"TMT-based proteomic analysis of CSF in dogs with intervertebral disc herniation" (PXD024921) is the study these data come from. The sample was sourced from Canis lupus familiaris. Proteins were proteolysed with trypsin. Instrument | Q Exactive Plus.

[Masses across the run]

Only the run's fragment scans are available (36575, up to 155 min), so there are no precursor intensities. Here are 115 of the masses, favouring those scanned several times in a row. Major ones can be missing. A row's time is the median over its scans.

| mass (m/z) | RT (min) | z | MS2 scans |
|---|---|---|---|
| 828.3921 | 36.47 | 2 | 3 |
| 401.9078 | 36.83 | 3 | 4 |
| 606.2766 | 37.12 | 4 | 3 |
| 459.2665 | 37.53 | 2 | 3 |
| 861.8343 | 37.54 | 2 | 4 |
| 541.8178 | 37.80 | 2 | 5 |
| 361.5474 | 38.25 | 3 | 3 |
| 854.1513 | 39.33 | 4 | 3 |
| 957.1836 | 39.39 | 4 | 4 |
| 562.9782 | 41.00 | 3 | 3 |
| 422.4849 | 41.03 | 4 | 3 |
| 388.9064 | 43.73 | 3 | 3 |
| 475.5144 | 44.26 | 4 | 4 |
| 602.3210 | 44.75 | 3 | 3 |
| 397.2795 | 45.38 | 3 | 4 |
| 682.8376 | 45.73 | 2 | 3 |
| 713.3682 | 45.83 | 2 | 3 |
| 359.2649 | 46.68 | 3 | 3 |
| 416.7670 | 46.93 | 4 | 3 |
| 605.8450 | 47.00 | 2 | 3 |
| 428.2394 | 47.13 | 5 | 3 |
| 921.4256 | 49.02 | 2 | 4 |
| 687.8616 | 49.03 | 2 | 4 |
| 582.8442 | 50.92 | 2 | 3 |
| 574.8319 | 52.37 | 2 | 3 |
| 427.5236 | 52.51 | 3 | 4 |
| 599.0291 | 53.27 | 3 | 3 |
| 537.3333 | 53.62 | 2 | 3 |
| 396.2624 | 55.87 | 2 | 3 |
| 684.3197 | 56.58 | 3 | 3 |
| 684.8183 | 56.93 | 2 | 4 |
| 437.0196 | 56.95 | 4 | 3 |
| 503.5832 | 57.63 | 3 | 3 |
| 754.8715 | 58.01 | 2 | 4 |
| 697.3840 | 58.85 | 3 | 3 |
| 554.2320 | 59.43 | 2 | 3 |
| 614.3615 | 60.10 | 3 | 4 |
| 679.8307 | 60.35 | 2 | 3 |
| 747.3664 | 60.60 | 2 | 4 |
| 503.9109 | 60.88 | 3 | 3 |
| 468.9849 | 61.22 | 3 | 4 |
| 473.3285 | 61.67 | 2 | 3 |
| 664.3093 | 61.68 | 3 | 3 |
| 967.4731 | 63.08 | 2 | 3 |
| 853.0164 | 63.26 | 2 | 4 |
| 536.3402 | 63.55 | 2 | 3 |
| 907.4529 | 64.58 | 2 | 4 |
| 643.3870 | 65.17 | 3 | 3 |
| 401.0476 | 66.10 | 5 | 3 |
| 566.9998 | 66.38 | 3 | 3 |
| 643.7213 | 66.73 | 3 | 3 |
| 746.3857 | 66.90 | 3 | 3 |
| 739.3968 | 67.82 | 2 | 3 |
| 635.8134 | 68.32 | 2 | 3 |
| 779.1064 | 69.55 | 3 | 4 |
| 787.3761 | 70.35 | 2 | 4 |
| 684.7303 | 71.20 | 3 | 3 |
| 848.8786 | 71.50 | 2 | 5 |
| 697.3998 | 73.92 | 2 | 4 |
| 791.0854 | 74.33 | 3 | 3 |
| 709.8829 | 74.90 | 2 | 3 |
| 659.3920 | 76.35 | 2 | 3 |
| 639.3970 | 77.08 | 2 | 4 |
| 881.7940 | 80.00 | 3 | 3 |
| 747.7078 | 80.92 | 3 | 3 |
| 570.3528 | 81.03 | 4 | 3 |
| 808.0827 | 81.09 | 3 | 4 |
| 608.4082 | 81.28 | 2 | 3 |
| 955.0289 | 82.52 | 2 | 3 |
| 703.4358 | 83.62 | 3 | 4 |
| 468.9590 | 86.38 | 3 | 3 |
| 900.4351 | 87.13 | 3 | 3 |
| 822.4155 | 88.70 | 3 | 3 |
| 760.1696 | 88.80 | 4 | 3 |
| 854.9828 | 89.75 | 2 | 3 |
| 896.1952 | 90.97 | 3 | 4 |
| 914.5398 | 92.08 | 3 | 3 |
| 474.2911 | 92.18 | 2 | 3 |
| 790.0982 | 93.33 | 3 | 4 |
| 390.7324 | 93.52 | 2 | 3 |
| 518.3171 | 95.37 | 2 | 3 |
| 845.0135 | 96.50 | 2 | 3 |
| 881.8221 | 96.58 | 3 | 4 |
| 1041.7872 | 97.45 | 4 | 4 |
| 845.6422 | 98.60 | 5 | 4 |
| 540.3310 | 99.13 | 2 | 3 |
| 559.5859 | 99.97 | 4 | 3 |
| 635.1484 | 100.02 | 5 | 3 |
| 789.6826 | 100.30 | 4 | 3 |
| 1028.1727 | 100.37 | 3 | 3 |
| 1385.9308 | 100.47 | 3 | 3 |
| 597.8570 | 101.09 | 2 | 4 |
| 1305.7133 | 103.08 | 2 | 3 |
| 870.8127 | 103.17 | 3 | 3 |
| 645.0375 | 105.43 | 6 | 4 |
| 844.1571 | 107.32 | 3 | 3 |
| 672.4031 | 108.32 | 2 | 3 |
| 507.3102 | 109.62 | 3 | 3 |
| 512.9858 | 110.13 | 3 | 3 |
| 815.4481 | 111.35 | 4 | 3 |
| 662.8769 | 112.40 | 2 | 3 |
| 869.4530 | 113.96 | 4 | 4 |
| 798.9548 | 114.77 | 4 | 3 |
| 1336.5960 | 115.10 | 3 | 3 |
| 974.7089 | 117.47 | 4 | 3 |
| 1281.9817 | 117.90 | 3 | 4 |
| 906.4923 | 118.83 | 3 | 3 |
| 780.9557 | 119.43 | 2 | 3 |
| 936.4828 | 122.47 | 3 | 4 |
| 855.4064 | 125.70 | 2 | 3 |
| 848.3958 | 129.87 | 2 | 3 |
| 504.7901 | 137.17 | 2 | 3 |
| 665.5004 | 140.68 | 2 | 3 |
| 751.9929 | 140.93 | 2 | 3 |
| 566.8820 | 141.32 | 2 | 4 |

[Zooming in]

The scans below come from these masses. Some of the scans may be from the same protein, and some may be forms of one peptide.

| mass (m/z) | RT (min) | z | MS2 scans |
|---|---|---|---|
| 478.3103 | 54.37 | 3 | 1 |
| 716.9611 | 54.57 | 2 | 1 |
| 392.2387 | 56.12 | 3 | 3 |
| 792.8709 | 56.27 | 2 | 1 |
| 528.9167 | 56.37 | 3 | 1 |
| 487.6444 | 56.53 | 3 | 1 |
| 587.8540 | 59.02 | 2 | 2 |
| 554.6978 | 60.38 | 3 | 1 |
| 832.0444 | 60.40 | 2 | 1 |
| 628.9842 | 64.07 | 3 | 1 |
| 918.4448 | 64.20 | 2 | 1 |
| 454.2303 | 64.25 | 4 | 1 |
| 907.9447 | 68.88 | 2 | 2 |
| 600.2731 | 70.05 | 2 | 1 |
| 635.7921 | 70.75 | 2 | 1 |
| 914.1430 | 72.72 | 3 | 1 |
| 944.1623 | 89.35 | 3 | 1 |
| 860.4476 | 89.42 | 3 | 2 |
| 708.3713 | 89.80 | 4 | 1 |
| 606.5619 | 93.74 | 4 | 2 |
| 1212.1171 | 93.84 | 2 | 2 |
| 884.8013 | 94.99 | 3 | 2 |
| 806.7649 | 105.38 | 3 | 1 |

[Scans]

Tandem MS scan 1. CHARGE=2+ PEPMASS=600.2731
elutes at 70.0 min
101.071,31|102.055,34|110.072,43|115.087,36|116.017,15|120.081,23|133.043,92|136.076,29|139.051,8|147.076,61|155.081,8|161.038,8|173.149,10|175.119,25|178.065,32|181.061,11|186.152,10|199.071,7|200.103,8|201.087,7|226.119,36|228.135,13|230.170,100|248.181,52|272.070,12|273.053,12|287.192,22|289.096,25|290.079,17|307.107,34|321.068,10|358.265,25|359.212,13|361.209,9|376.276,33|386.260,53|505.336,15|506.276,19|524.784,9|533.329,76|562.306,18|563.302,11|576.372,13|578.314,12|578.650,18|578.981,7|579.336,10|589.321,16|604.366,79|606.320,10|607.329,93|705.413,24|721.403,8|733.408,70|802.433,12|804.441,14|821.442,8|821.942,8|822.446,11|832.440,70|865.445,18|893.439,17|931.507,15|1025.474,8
Peptide candidates:
* (tmt)-GVFAEC(cam)C(cam)Q [0.99]
Protein: Albumin (ALB, P49822)
Peak labels: 101.071 is immonium Q | 102.055 is immonium E | 120.081 is immonium F | 133.043 is immonium C(cam) | 147.076 is y1 | 230.170 is cleaved tag | 287.192 is b1 | 289.096 is y2-H2O | 290.079 is y2-NH3 | 307.107 is y2 | 358.265 is a2 | 386.260 is b2 | 505.336 is a3 | 533.329 is b3 | 576.372 is a4 | 604.366 is b4 | 705.413 is a5 | 733.408 is b5 | 865.445 is a6 | 893.439 is b6

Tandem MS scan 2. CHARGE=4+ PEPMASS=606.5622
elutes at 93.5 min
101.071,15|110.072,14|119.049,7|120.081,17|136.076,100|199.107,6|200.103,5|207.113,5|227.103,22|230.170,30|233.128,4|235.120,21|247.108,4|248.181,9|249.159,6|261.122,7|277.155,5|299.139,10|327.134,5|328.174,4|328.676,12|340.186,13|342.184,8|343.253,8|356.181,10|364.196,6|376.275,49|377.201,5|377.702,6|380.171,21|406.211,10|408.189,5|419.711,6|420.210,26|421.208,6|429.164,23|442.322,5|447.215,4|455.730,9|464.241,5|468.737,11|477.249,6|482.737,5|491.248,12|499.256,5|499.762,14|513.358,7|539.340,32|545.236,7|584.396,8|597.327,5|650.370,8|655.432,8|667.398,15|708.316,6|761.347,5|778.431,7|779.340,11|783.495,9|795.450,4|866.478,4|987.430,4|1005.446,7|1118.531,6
Peptide candidates:
* HPYFYAPELLYYAQQYK(tmt) [0.99]
Protein: Albumin (ALB, P49822)
Peak labels: 101.071 is immonium Q | 110.072 is immonium H | 120.081 is immonium F | 136.076 is immonium Y | 199.107 is int. PE-CO | 200.103 is int. AQ | 227.103 is int. PE | 230.170 is cleaved tag | 233.128 is int. PY-CO | 235.120 is b2 | 249.159 is int. LY-CO | 261.122 is int. PY | 277.155 is int. LY | 299.139 is int. YY-CO | 327.134 is int. YY | 340.186 is int. PEL | 376.275 is y1 | 380.171 is b3-H2O | 408.189 is int. PYF | 539.340 is y2 | 545.236 is int. YFYA | 650.370 is y3-NH3 | 667.398 is y3 | 708.316 is b5 | 761.347 is b6-H2O | 778.431 is y4-NH3 | 795.450 is y4 | 987.430 is b8-H2O | 1005.446 is b8 | 1118.531 is b9

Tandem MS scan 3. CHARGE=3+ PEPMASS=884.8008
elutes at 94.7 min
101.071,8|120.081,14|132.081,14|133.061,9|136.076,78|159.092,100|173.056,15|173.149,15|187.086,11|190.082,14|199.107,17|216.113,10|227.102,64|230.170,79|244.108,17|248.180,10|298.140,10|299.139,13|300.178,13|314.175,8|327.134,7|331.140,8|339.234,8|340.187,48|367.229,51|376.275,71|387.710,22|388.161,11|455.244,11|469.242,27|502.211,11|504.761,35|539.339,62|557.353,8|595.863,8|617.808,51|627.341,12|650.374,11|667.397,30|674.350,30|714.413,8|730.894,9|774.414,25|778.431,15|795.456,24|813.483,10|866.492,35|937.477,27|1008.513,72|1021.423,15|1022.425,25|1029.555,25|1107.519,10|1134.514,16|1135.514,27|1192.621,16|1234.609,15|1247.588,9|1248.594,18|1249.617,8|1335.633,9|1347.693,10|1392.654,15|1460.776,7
Against scan 2, this peptide measures about 229.16 Da heavier. Recurring here: scan 2's y1, y2, y3 and y4. Shifted by that mass: that scan's b5 to 937.477, b8 to 1234.609, b9 to 1347.693.
Peptide candidates:
* (tmt)-HPYFYAPELLYYAQQYK(tmt) [0.99]
Protein: Albumin (ALB, P49822)
Peak labels: 101.071 is immonium Q | 120.081 is immonium F | 136.076 is immonium Y | 199.107 is int. PE-CO | 227.102 is int. PE | 230.170 is cleaved tag | 298.140 is int. APE | 299.139 is int. YY-CO | 314.175 is b3²⁺ | 327.134 is int. YY | 339.234 is a1 | 340.187 is int. PEL | 367.229 is b1 | 376.275 is y1 | 387.710 is b4²⁺ | 469.242 is b5²⁺ | 504.761 is b6²⁺ | 539.339 is y2 | 617.808 is b8²⁺ | 627.341 is b3 | 650.374 is y3-NH3 | 667.397 is y3 | 674.350 is b9²⁺ | 730.894 is b10²⁺ | 774.414 is b4 | 778.431 is y4-NH3 | 795.456 is y4 | 866.492 is y5 | 937.477 is b5 | 1008.513 is b6 | 1029.555 is y6 | 1192.621 is y7 | 1234.609 is b8 | 1347.693 is b9 | 1460.776 is b10

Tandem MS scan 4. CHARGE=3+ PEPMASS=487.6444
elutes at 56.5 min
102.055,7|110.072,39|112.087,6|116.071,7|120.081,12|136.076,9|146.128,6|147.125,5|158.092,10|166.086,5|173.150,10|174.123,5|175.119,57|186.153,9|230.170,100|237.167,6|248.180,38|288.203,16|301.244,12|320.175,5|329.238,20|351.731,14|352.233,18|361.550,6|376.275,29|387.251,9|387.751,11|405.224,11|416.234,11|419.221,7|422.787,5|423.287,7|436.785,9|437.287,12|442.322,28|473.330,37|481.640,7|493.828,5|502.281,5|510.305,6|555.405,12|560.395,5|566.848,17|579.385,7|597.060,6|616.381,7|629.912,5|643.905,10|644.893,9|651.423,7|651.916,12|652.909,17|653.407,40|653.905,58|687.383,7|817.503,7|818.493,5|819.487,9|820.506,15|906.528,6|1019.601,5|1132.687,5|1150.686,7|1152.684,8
Peptide candidates:
* (tmt)-VLLSSAK(tmt)ER [0.99]
Protein: Albumin (ALB, P49822)
Peak labels: 102.055 is immonium E | 112.087 is immonium R-NH3 | 158.092 is y1-NH3 | 175.119 is y1 | 230.170 is cleaved tag | 301.244 is a1 | 329.238 is b1 | 442.322 is b2 | 481.640 is parent-H2O³⁺ | 510.305 is y7²⁺ | 555.405 is b3 | 566.848 is y8²⁺ | 579.385 is b7²⁺ | 643.905 is b8²⁺ | 819.487 is y5 | 906.528 is y6 | 1019.601 is y7 | 1132.687 is y8

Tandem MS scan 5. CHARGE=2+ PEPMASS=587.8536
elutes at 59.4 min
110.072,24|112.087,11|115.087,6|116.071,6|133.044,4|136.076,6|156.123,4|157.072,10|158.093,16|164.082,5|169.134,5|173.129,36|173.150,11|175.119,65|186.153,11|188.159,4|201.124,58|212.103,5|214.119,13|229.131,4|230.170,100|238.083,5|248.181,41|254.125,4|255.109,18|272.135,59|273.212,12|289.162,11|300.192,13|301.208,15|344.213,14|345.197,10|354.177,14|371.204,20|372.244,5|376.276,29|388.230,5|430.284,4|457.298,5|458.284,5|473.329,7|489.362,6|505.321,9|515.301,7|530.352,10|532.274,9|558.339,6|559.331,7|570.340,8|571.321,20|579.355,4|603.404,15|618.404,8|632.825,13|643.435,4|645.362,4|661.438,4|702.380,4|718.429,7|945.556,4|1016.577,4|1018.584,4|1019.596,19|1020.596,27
Peptide candidates:
* (tmt)-AAC(cam)LGPK(tmt) [0.90]
Protein: Albumin (ALB, P49822)
Peak labels: 133.044 is immonium C(cam) | 230.170 is cleaved tag | 273.212 is a1 | 301.208 is b1 | 372.244 is b2 | 376.276 is y1 | 473.329 is y2 | 530.352 is y3 | 532.274 is b3 | 643.435 is y4 | 645.362 is b4 | 702.380 is b5

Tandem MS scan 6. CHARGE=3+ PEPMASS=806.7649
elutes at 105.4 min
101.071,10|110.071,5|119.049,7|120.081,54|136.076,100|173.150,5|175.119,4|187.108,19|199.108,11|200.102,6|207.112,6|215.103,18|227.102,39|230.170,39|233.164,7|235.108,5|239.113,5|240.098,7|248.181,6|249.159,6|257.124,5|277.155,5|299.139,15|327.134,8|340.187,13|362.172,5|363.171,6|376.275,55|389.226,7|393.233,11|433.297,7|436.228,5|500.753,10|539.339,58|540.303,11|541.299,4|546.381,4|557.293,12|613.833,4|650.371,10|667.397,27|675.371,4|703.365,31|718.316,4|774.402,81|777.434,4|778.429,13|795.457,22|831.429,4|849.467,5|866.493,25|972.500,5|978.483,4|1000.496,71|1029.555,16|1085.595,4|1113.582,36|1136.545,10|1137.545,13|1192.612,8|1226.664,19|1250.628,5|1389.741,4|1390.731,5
Compared with scan 2, this peptide measures about 4.95 Da lighter. The peaks in common include scan 2's y1, y2, y3 and y4. Shifted by that mass: that scan's b5 to 703.365 (b3 here), b8 to 1000.496 (b6 here), b9 to 1113.582 (b7 here).
Peptide candidates:
* (tmt)-YFYAPELLYYAQQYK(tmt) [0.99]
Protein: Albumin (ALB, P49822)
Peak labels: 101.071 is immonium Q | 120.081 is immonium F | 136.076 is immonium Y | 199.108 is int. PE-CO | 200.102 is int. AQ | 207.112 is int. YA-CO | 227.102 is int. PE | 230.170 is cleaved tag | 235.108 is int. YA | 249.159 is int. LY-CO | 257.124 is int. QQ | 277.155 is int. LY | 299.139 is int. YY-CO | 327.134 is int. YY | 340.187 is int. PEL | 376.275 is y1 | 393.233 is b1 | 539.339 is y2 | 540.303 is b2 | 650.371 is y3-NH3 | 667.397 is y3 | 675.371 is a3 | 703.365 is b3 | 774.402 is b4 | 778.429 is y4-NH3 | 795.457 is y4 | 849.467 is y5-NH3 | 866.493 is y5 | 972.500 is a6 | 1000.496 is b6 | 1029.555 is y6 | 1113.582 is b7 | 1192.612 is y7 | 1226.664 is b8

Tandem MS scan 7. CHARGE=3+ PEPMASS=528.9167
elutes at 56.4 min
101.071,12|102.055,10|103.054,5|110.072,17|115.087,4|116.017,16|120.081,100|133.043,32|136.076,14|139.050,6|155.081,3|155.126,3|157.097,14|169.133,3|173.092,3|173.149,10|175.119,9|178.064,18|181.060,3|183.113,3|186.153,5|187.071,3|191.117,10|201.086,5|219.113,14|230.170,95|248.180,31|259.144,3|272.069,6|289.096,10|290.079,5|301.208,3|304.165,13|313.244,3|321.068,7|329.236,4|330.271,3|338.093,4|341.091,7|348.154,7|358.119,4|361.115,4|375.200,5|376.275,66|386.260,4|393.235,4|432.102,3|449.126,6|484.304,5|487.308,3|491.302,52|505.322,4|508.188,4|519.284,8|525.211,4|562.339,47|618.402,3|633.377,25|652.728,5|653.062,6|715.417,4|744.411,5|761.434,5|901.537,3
Peptide candidates:
* GVFAEC(cam)C(cam)QAADK(tmt) [0.99]
Protein: Albumin (ALB, P49822)
Peak labels: 101.071 is immonium Q | 102.055 is immonium E | 120.081 is immonium F | 133.043 is immonium C(cam) | 157.097 is b2 | 173.092 is int. AE-CO | 187.071 is int. AD | 191.117 is int. FA-CO | 201.086 is int. AE | 219.113 is int. FA | 230.170 is cleaved tag | 272.069 is int. EC(cam)-H2O | 289.096 is int. C(cam)Q | 290.079 is int. EC(cam) | 304.165 is b3 | 321.068 is int. C(cam)C(cam) | 348.154 is int. FAE | 361.115 is int. AEC(cam) | 375.200 is b4 | 376.275 is y1 | 449.126 is int. C(cam)C(cam)Q | 491.302 is y2 | 508.188 is int. FAEC(cam) | 562.339 is y3 | 633.377 is y4 | 744.411 is y5-NH3 | 761.434 is y5

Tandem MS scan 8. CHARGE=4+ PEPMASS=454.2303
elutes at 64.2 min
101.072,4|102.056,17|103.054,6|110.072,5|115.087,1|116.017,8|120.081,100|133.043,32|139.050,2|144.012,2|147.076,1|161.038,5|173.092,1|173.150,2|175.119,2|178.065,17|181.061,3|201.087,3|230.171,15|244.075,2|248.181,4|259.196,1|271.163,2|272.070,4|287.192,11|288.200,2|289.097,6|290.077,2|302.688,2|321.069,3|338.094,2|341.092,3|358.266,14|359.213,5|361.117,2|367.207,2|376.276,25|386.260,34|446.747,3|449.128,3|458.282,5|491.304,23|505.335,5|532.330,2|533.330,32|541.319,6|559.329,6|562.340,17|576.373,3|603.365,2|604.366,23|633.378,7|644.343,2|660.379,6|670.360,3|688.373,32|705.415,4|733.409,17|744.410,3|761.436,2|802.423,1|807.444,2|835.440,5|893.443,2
Compared with scan 7, the neutral mass is about 229.16 Da heavier. The peaks in common include that scan's y1, y2, y3, y4 and y5. Moved by the same mass: that scan's b2 to 386.260, b3 to 533.330, b4 to 604.366.
Peptide candidates:
* (tmt)-GVFAEC(cam)C(cam)QAADK(tmt) [0.99]
Protein: Albumin (ALB, P49822)
Peak labels: 101.072 is immonium Q | 102.056 is immonium E | 120.081 is immonium F | 133.043 is immonium C(cam) | 173.092 is int. AE-CO | 201.087 is int. AE | 230.171 is cleaved tag | 259.196 is a1 | 287.192 is b1 | 289.097 is int. C(cam)Q | 321.069 is int. C(cam)C(cam) | 358.266 is a2 | 361.117 is int. AEC(cam) | 376.276 is y1 | 386.260 is b2 | 449.128 is int. C(cam)C(cam)Q | 491.304 is y2 | 505.335 is a3 | 533.330 is b3 | 562.340 is y3 | 576.373 is a4 | 604.366 is b4 | 633.378 is y4 | 705.415 is a5 | 733.409 is b5 | 744.410 is y5-NH3 | 761.436 is y5 | 893.443 is b6

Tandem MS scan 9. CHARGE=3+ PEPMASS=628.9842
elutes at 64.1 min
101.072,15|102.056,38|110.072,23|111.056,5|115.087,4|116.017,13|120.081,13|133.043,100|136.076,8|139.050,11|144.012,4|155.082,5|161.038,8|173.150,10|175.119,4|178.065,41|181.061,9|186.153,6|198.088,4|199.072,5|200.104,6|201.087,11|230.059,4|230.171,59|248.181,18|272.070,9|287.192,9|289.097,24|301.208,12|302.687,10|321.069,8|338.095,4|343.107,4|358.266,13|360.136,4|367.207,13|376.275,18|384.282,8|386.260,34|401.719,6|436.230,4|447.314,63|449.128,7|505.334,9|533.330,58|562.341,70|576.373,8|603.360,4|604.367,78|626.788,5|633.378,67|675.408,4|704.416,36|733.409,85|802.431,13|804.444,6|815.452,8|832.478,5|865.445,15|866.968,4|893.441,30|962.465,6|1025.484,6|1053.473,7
Against scan 8, this peptide measures about 71.04 Da heavier. The peaks in common include that scan's b1, b2, b3, b4, b5 and b6. Shifted by that mass: that scan's y1 to 447.314 (y2 here), y2 to 562.341 (y3 here), y3 to 633.378 (y4 here), y4 to 704.416 (y5 here), y5 to 832.478 (y6 here).
Peptide candidates:
* (tmt)-GVFAEC(cam)C(cam)QAADK(tmt)A [0.99]
Protein: Albumin (ALB, P49822)
Peak labels: 101.072 is immonium Q | 102.056 is immonium E | 120.081 is immonium F | 133.043 is immonium C(cam) | 200.104 is int. QA | 201.087 is int. AE | 230.171 is cleaved tag | 287.192 is b1 | 289.097 is int. C(cam)Q | 321.069 is int. C(cam)C(cam) | 358.266 is a2 | 360.136 is int. C(cam)QA | 386.260 is b2 | 447.314 is y2 | 449.128 is int. C(cam)C(cam)Q | 505.334 is a3 | 533.330 is b3 | 562.341 is y3 | 576.373 is a4 | 604.367 is b4 | 633.378 is y4 | 704.416 is y5 | 733.409 is b5 | 815.452 is y6-NH3 | 832.478 is y6 | 865.445 is a6 | 893.441 is b6 | 1053.473 is b7

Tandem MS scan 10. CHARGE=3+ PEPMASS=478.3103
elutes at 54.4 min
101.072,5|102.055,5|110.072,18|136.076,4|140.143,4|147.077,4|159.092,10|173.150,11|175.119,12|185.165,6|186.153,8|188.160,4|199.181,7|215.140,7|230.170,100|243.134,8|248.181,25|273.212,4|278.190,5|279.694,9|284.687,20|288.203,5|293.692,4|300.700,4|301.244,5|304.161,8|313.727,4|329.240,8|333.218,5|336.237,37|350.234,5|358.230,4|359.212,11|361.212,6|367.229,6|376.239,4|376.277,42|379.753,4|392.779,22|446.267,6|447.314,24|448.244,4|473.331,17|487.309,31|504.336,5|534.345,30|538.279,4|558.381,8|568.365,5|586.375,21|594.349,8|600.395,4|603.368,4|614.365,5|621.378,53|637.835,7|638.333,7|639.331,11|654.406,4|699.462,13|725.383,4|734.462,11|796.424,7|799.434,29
Peptide candidates:
* EK(tmt)VLLSSAK(tmt) [0.95]
Protein: Albumin (ALB, P49822)
Peak labels: 102.055 is a1 | 230.170 is cleaved tag | 284.687 is b3-H2O²⁺ | 293.692 is b3²⁺ | 350.234 is b4²⁺ | 376.277 is y1 | 447.314 is y2 | 487.309 is b2 | 534.345 is y3 | 558.381 is a3 | 568.365 is b3-H2O | 586.375 is b3 | 603.368 is y4-H2O | 621.378 is y4 | 699.462 is b4 | 734.462 is y5

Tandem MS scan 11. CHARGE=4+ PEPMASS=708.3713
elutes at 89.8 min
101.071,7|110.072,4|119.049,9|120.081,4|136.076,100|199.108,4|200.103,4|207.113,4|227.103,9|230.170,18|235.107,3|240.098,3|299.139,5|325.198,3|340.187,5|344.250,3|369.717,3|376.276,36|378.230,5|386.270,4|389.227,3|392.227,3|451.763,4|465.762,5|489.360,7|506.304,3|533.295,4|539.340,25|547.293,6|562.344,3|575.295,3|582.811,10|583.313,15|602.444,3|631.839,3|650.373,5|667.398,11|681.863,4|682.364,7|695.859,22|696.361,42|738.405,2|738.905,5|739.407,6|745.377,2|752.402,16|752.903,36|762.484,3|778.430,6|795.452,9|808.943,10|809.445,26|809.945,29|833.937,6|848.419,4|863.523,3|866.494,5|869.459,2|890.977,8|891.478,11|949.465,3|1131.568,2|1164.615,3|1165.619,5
Peptide candidates: unidentified

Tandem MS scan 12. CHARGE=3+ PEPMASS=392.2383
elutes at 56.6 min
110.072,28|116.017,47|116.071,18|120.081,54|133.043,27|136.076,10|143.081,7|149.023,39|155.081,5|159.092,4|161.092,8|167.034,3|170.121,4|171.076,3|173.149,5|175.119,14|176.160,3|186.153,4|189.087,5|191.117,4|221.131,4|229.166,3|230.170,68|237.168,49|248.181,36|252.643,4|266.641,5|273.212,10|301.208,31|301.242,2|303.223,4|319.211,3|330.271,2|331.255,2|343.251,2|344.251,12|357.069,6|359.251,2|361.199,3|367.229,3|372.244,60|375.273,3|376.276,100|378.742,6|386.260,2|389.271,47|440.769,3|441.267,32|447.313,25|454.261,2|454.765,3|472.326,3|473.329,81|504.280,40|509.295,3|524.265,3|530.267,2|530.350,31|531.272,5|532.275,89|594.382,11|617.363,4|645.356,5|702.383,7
Same neutral mass as scan 5, at another charge, but 3 min earlier. Recurring here: that scan's b1, b2, b3, b4, b5, y1, y2 and y3.
Peptide candidates:
* (tmt)-AAC(cam)LGPK(tmt) [0.99]
Protein: Albumin (ALB, P49822)
Peak labels: 133.043 is immonium C(cam) | 155.081 is int. GP | 230.170 is cleaved tag | 237.168 is y2²⁺ | 273.212 is a1 | 301.208 is b1 | 344.251 is a2 | 359.251 is y1-NH3 | 372.244 is b2 | 376.276 is y1 | 473.329 is y2 | 504.280 is a3 | 530.350 is y3 | 532.275 is b3 | 617.363 is a4 | 645.356 is b4 | 702.383 is b5

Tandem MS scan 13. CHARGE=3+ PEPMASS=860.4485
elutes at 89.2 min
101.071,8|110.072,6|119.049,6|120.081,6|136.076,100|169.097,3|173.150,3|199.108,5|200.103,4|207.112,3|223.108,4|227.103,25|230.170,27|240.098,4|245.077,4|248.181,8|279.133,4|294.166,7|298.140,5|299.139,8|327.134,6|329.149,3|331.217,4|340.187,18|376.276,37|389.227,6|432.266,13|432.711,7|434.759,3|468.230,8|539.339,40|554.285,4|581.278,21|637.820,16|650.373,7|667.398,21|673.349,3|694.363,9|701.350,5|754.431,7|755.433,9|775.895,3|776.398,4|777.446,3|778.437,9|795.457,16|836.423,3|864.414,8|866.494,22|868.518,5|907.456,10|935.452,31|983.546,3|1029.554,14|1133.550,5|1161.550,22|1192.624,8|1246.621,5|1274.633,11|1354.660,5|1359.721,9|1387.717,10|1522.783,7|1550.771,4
Relative to scan 3, the neutral mass is about 73.06 Da lighter. Recurring here: that scan's y1, y2, y3, y4, y5, y6 and y7. Moved by the same mass, divided by the ion's charge: that scan's b1 to 294.166 (b2 here), b3 to 554.285 (b4 here), b4 to 701.350 (b5 here), b5 to 864.414 (b6 here), b5²⁺ to 432.711 (b6²⁺ here).
Peptide candidates:
* RHPYFYAPELLYYAQQYK(tmt) [0.99]
Protein: Albumin (ALB, P49822)
Peak labels: 101.071 is immonium Q | 110.072 is immonium H | 120.081 is immonium F | 136.076 is immonium Y | 169.097 is int. AP | 199.108 is int. PE-CO | 200.103 is int. AQ | 227.103 is int. PE | 230.170 is cleaved tag | 294.166 is b2 | 298.140 is int. APE | 299.139 is int. YY-CO | 327.134 is int. YY | 340.187 is int. PEL | 376.276 is y1 | 432.711 is b6²⁺ | 468.230 is b7²⁺ | 539.339 is y2 | 554.285 is b4 | 581.278 is b9²⁺ | 637.820 is b10²⁺ | 650.373 is y3-NH3 | 667.398 is y3 | 694.363 is b11²⁺ | 701.350 is b5 | 775.895 is b12²⁺ | 776.398 is b12²⁺ M+1 | 777.446 is y4-H2O | 778.437 is y4-NH3 | 795.457 is y4 | 836.423 is a6 | 864.414 is b6 | 866.494 is y5 | 907.456 is a7 | 935.452 is b7 | 1029.554 is y6 | 1133.550 is a9 | 1161.550 is b9 | 1192.624 is y7 | 1274.633 is b10 | 1359.721 is a11 | 1387.717 is b11 | 1522.783 is a12 | 1550.771 is b12

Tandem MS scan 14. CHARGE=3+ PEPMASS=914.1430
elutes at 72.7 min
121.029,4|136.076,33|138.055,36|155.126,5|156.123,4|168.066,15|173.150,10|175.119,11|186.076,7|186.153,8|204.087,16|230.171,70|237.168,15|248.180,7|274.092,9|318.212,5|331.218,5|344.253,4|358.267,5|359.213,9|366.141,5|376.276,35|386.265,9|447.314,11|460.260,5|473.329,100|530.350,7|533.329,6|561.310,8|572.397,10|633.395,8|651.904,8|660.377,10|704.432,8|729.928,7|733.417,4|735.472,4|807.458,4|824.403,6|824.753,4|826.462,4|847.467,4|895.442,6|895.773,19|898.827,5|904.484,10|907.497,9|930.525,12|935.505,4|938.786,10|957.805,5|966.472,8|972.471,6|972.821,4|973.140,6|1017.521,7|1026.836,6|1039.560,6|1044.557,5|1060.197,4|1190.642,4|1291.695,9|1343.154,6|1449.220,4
Relative to scan 8, the neutral mass is about 926.52 Da heavier. Recurring here: scan 8's b2, b3 and y1.
Peptide candidates:
* (tmt)-GVFAEC(cam)C(cam)QAADK(tmt)AAC(cam)LGPK(tmt) [0.90]
Protein: Albumin (ALB, P49822)
Peak labels: 230.171 is cleaved tag | 237.168 is y2²⁺ | 358.267 is a2 | 376.276 is y1 | 386.265 is b2 | 473.329 is y2 | 530.350 is y3 | 533.329 is b3 | 651.904 is y8²⁺

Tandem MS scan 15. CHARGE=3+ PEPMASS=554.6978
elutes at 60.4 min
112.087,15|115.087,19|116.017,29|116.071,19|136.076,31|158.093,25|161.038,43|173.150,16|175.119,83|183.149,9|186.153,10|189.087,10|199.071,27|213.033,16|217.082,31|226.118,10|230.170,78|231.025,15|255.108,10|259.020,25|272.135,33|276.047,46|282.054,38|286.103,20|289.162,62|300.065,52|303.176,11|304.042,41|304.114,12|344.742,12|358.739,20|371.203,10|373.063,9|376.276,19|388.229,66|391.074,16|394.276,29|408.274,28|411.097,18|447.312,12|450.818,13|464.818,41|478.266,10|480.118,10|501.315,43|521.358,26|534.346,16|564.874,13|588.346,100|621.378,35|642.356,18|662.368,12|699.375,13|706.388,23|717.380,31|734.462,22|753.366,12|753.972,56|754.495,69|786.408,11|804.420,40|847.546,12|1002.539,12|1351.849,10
Against scan 10, the neutral mass is about 229.16 Da heavier. Shared peaks include scan 10's y1, y2, y3, y4 and y5. Shifted by that mass, divided by the ion's charge: that scan's b3²⁺ to 408.274, b4²⁺ to 464.818.
Peptide candidates:
* (tmt)-EK(tmt)VLLSSAK(tmt) [0.90]
Protein: Albumin (ALB, P49822)
Peak labels: 230.170 is cleaved tag | 358.739 is b2²⁺ | 376.276 is y1 | 408.274 is b3²⁺ | 447.312 is y2 | 464.818 is b4²⁺ | 521.358 is b5²⁺ | 534.346 is y3 | 564.874 is b6²⁺ | 621.378 is y4 | 734.462 is y5 | 847.546 is y6

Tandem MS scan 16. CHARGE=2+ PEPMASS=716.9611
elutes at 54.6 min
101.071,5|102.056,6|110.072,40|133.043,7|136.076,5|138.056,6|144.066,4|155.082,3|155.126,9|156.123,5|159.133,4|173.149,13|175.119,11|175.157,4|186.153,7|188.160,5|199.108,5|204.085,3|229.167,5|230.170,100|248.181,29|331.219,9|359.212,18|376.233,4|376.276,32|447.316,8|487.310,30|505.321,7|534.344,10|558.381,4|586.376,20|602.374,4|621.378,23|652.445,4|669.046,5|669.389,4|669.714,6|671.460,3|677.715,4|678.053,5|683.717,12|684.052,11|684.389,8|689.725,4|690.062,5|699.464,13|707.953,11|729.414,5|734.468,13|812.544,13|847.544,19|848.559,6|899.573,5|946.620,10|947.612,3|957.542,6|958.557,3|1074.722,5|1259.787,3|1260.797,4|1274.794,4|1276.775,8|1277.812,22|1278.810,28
The same neutral mass as scan 10, in a different charge state and at about the same time. The peaks in common include that scan's b2, b3, b4, y1, y2, y3, y4 and y5.
Peptide candidates:
* EK(tmt)VLLSSAK(tmt) [0.99]
Protein: Albumin (ALB, P49822)
Peak labels: 102.056 is a1 | 230.170 is cleaved tag | 376.276 is y1 | 447.316 is y2 | 487.310 is b2 | 534.344 is y3 | 558.381 is a3 | 586.376 is b3 | 621.378 is y4 | 652.445 is y8²⁺ | 699.464 is b4 | 707.953 is parent-H2O²⁺ | 734.468 is y5 | 812.544 is b5 | 847.544 is y6 | 899.573 is b6 | 946.620 is y7

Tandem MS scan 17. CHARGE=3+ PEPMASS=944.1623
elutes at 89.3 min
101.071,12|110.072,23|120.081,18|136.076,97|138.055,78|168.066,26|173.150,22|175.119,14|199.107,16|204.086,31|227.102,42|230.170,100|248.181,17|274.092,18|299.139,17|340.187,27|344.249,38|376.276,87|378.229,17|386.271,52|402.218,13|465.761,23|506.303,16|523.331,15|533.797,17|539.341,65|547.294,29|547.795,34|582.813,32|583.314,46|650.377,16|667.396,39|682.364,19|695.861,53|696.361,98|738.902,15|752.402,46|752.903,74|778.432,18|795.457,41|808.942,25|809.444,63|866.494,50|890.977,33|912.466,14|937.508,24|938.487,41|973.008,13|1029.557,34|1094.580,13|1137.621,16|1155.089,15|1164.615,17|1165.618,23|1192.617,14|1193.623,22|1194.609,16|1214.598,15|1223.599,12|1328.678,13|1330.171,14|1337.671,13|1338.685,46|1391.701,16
Peptide candidates: none found

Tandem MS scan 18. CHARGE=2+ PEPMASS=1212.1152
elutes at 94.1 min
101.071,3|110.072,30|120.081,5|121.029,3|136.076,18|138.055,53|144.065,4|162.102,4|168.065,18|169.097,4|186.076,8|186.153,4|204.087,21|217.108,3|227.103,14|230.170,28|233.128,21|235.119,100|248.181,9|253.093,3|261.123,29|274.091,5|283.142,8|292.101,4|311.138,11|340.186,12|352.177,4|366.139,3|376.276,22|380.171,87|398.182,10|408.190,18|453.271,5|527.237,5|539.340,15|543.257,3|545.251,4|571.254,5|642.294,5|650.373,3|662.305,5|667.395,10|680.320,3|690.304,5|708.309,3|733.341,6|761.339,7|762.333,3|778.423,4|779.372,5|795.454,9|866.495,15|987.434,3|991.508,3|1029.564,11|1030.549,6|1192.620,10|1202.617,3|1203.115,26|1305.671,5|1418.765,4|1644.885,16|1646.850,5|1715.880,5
Same neutral mass as scan 2, at another charge. Shared peaks include that scan's b2, b5, y1, y2, y3 and y4.
Peptide candidates:
* HPYFYAPELLYYAQQYK(tmt) [0.99]
Protein: Albumin (ALB, P49822)
Peak labels: 101.071 is immonium Q | 110.072 is immonium H | 120.081 is immonium F | 136.076 is immonium Y | 169.097 is int. AP | 217.108 is b2-H2O | 227.103 is int. PE | 230.170 is cleaved tag | 233.128 is int. PY-CO | 235.119 is b2 | 261.123 is int. PY | 283.142 is int. YF-CO | 311.138 is int. YF | 340.186 is int. PEL | 376.276 is y1 | 380.171 is b3-H2O | 398.182 is b3 | 408.190 is int. PYF | 453.271 is int. PELL | 527.237 is b4-H2O | 539.340 is y2 | 545.251 is b4 | 571.254 is int. PYFY | 642.294 is int. PYFYA | 650.373 is y3-NH3 | 667.395 is y3 | 680.320 is a5 | 690.304 is b5-H2O | 708.309 is b5 | 761.339 is b6-H2O | 778.423 is y4-NH3 | 779.372 is b12²⁺ | 795.454 is y4 | 866.495 is y5 | 987.434 is b8-H2O | 1029.564 is y6 | 1192.620 is y7 | 1203.115 is parent-H2O²⁺ | 1644.885 is y11

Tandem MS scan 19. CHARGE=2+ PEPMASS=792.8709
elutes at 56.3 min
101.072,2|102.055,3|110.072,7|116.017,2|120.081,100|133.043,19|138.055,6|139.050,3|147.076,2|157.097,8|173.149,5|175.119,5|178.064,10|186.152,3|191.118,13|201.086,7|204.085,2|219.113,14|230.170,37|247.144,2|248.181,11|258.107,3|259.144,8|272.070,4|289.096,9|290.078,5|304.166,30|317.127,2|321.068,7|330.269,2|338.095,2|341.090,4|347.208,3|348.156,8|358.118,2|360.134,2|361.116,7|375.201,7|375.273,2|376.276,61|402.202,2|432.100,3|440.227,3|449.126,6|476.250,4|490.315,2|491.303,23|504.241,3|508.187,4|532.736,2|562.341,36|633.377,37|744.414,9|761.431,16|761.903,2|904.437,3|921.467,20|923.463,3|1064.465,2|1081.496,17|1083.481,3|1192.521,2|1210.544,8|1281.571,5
Same neutral mass as scan 7, in a different charge state and at about the same time. Recurring here: scan 7's b2, b3, b4, y1, y2, y3, y4 and y5.
Peptide candidates:
* GVFAEC(cam)C(cam)QAADK(tmt) [0.99]
Protein: Albumin (ALB, P49822)
Peak labels: 101.072 is immonium Q | 102.055 is immonium E | 120.081 is immonium F | 133.043 is immonium C(cam) | 157.097 is b2 | 191.118 is int. FA-CO | 201.086 is int. AE | 219.113 is int. FA | 230.170 is cleaved tag | 247.144 is int. VF | 258.107 is int. AAD | 272.070 is int. EC(cam)-H2O | 289.096 is int. C(cam)Q | 290.078 is int. EC(cam) | 304.166 is b3 | 321.068 is int. C(cam)C(cam) | 347.208 is a4 | 348.156 is int. FAE | 360.134 is int. C(cam)QA | 361.116 is int. AEC(cam) | 375.201 is b4 | 376.276 is y1 | 449.126 is int. C(cam)C(cam)Q | 476.250 is a5 | 491.303 is y2 | 504.241 is b5 | 508.187 is int. FAEC(cam) | 532.736 is y7-NH3²⁺ | 562.341 is y3 | 633.377 is y4 | 744.414 is y5-NH3 | 761.431 is y5 | 904.437 is y6-NH3 | 921.467 is y6 | 1064.465 is y7-NH3 | 1081.496 is y7 | 1192.521 is y8-H2O | 1210.544 is y8 | 1281.571 is y9

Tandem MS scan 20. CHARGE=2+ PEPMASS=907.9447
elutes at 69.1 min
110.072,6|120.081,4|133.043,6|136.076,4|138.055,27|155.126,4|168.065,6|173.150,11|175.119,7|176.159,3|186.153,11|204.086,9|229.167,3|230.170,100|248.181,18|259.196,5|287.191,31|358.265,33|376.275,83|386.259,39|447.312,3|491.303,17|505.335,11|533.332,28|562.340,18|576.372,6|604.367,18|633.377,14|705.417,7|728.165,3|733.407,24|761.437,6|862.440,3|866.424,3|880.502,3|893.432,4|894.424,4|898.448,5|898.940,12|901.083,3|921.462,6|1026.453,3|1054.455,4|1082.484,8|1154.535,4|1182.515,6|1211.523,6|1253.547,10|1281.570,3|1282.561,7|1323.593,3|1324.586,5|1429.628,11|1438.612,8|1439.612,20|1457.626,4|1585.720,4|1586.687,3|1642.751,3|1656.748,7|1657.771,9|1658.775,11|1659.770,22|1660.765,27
Against scan 8, this peptide measures about 0.98 Da heavier. The peaks in common include scan 8's b3, b4, b5, b6, y1, y2, y3 and y4.
Peptide candidates:
* (tmt)-GVFAEC(cam)C(cam)Q(deam)AADK(tmt) [0.90]
Protein: Albumin (ALB, P49822)
Peak labels: 120.081 is immonium F | 133.043 is immonium C(cam) | 230.170 is cleaved tag | 259.196 is a1 | 287.191 is b1 | 358.265 is a2 | 376.275 is y1 | 386.259 is b2 | 491.303 is y2 | 505.335 is a3 | 533.332 is b3 | 562.340 is y3 | 576.372 is a4 | 604.367 is b4 | 633.377 is y4 | 705.417 is a5 | 733.407 is b5 | 893.432 is b6 | 898.940 is parent-H2O²⁺ | 1082.484 is y7 | 1182.515 is b8 | 1211.523 is y8 | 1253.547 is b9 | 1282.561 is y9 | 1324.586 is b10 | 1429.628 is y10 | 1439.612 is b11

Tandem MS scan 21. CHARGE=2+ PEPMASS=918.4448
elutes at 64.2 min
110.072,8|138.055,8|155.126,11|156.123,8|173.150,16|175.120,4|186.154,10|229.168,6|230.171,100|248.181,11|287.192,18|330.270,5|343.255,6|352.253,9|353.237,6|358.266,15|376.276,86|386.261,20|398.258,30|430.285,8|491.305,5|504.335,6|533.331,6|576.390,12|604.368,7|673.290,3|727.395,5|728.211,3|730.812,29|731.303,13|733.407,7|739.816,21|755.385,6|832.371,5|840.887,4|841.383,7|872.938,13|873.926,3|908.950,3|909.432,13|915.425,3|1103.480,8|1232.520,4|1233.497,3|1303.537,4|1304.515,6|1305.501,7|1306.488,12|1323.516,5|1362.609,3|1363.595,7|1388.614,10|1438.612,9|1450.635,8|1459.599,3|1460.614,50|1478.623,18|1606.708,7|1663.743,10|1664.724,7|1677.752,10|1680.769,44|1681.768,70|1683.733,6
Compared with scan 8, the neutral mass is about 21.98 Da heavier. Recurring here: that scan's b1, b2, b3, b4, y1 and y2. Shifted by that mass: scan 8's b5 to 755.385, b6 to 915.425.
Peptide candidates:
* (tmt)-GVFAEC(cam)C(cam)QAADK(tmt) and a sodium ion in place of a proton (+21.982 Da), position not fixed by the fragments [0.90]
Protein: Albumin (ALB, P49822)
Peak labels: 230.171 is cleaved tag | 287.192 is b1 | 358.266 is a2 | 376.276 is y1 | 386.261 is b2 | 491.305 is y2 | 533.331 is b3 | 604.368 is b4 | 727.395 is a5 | 755.385 is b5 | 909.432 is parent-H2O²⁺ | 915.425 is b6 | 1232.520 is y8 | 1450.635 is y10 | 1460.614 is b11

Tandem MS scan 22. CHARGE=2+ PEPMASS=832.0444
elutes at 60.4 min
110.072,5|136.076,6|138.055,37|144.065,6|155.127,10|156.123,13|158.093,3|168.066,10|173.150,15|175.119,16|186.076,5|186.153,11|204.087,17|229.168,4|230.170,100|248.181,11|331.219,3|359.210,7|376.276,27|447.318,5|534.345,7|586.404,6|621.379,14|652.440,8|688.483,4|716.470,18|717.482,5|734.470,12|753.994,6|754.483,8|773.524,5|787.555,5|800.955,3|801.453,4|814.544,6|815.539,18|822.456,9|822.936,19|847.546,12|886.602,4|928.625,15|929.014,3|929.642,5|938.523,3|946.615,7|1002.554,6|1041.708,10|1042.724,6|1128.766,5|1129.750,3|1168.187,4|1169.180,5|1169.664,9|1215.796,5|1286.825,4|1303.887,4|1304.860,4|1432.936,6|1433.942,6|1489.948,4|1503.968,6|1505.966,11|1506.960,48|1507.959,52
Peptide candidates:
* (tmt)-EK(tmt)VLLSSAK(tmt) at M+1 [0.99]
Protein: Albumin (ALB, P49822)
Peak labels: 230.170 is cleaved tag | 331.219 is a1 | 359.210 is b1 | 376.276 is y1 | 447.318 is y2 | 534.345 is y3 | 621.379 is y4 | 652.440 is y8²⁺ | 688.483 is a2 | 716.470 is b2 | 815.539 is b3 | 847.546 is y6 | 928.625 is b4 | 946.615 is y7 | 1041.708 is b5

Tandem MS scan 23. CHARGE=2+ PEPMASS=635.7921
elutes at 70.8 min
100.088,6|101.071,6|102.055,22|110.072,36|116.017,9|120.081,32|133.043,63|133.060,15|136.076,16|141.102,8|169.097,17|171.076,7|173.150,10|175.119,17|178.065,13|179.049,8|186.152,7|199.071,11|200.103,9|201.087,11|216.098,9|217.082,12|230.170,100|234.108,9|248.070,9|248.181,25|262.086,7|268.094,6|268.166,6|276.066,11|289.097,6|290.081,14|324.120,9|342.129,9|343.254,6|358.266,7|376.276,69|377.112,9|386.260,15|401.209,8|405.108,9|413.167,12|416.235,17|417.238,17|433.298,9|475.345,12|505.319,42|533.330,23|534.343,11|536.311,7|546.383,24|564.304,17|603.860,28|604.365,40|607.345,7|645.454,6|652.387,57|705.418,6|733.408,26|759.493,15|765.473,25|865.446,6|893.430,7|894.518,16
Against scan 1, this peptide measures about 71.04 Da heavier. The peaks in common include that scan's b2, b3, b4, b5 and b6.
Peptide candidates:
* (tmt)-GVFAEC(cam)C(cam)QA [0.65]
Protein: Albumin (ALB, P49822), if the peptide is right
Peak labels: 101.071 is immonium Q | 102.055 is immonium E | 120.081 is immonium F | 133.043 is immonium C(cam) | 200.103 is y2-H2O | 201.087 is y2-NH3 | 230.170 is cleaved tag | 358.266 is a2 | 386.260 is b2 | 533.330 is b3 | 604.365 is b4 | 705.418 is a5 | 733.408 is b5 | 865.446 is a6 | 893.430 is b6

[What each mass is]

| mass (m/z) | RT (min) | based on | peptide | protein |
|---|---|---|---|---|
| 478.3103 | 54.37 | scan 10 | EK(tmt)VLLSSAK(tmt) | ALB |
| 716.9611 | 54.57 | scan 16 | EK(tmt)VLLSSAK(tmt) | ALB |
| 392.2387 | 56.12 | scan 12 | (tmt)-AAC(cam)LGPK(tmt) | ALB |
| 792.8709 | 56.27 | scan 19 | GVFAEC(cam)C(cam)QAADK(tmt) | ALB |
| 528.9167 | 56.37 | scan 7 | GVFAEC(cam)C(cam)QAADK(tmt) | ALB |
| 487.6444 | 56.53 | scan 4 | (tmt)-VLLSSAK(tmt)ER | ALB |
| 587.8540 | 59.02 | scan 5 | (tmt)-AAC(cam)LGPK(tmt) | ALB |
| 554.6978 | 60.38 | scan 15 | (tmt)-EK(tmt)VLLSSAK(tmt) | ALB |
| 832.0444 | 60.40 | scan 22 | (tmt)-EK(tmt)VLLSSAK(tmt) at M+1 | ALB |
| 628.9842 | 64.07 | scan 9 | (tmt)-GVFAEC(cam)C(cam)QAADK(tmt)A | ALB |
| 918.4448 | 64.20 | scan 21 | (tmt)-GVFAEC(cam)C(cam)QAADK(tmt) with a sodium ion in place of a proton (+21.982 Da); the site is not settled | ALB |
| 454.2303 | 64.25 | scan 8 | (tmt)-GVFAEC(cam)C(cam)QAADK(tmt) | ALB |
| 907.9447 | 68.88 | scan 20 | (tmt)-GVFAEC(cam)C(cam)Q(deam)AADK(tmt) | ALB |
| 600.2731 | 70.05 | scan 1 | (tmt)-GVFAEC(cam)C(cam)Q | ALB |
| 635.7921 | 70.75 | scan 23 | (tmt)-GVFAEC(cam)C(cam)QA (uncertain) | ALB, if the peptide is right |
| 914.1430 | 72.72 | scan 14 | (tmt)-GVFAEC(cam)C(cam)QAADK(tmt)AAC(cam)LGPK(tmt) | ALB |
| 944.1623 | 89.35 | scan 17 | unassigned | - |
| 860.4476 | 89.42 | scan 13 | RHPYFYAPELLYYAQQYK(tmt) | ALB |
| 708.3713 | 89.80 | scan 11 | unassigned | - |
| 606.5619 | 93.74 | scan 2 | HPYFYAPELLYYAQQYK(tmt) | ALB |
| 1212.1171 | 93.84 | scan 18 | HPYFYAPELLYYAQQYK(tmt) | ALB |
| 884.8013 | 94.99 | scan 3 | (tmt)-HPYFYAPELLYYAQQYK(tmt) | ALB |
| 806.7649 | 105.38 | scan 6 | (tmt)-YFYAPELLYYAQQYK(tmt) | ALB |

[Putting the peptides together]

- Scans 1, 2, 3, 4, 5, 6, 7, 8, 9, 10, 12, 13, 14, 15, 16, 18, 19, 20, 21 and 22: 10 peptides of Albumin (ALB, P49822). These scans cover residues 169-205 and 211-221 of its 608 residues. Scan 23 may belong here too.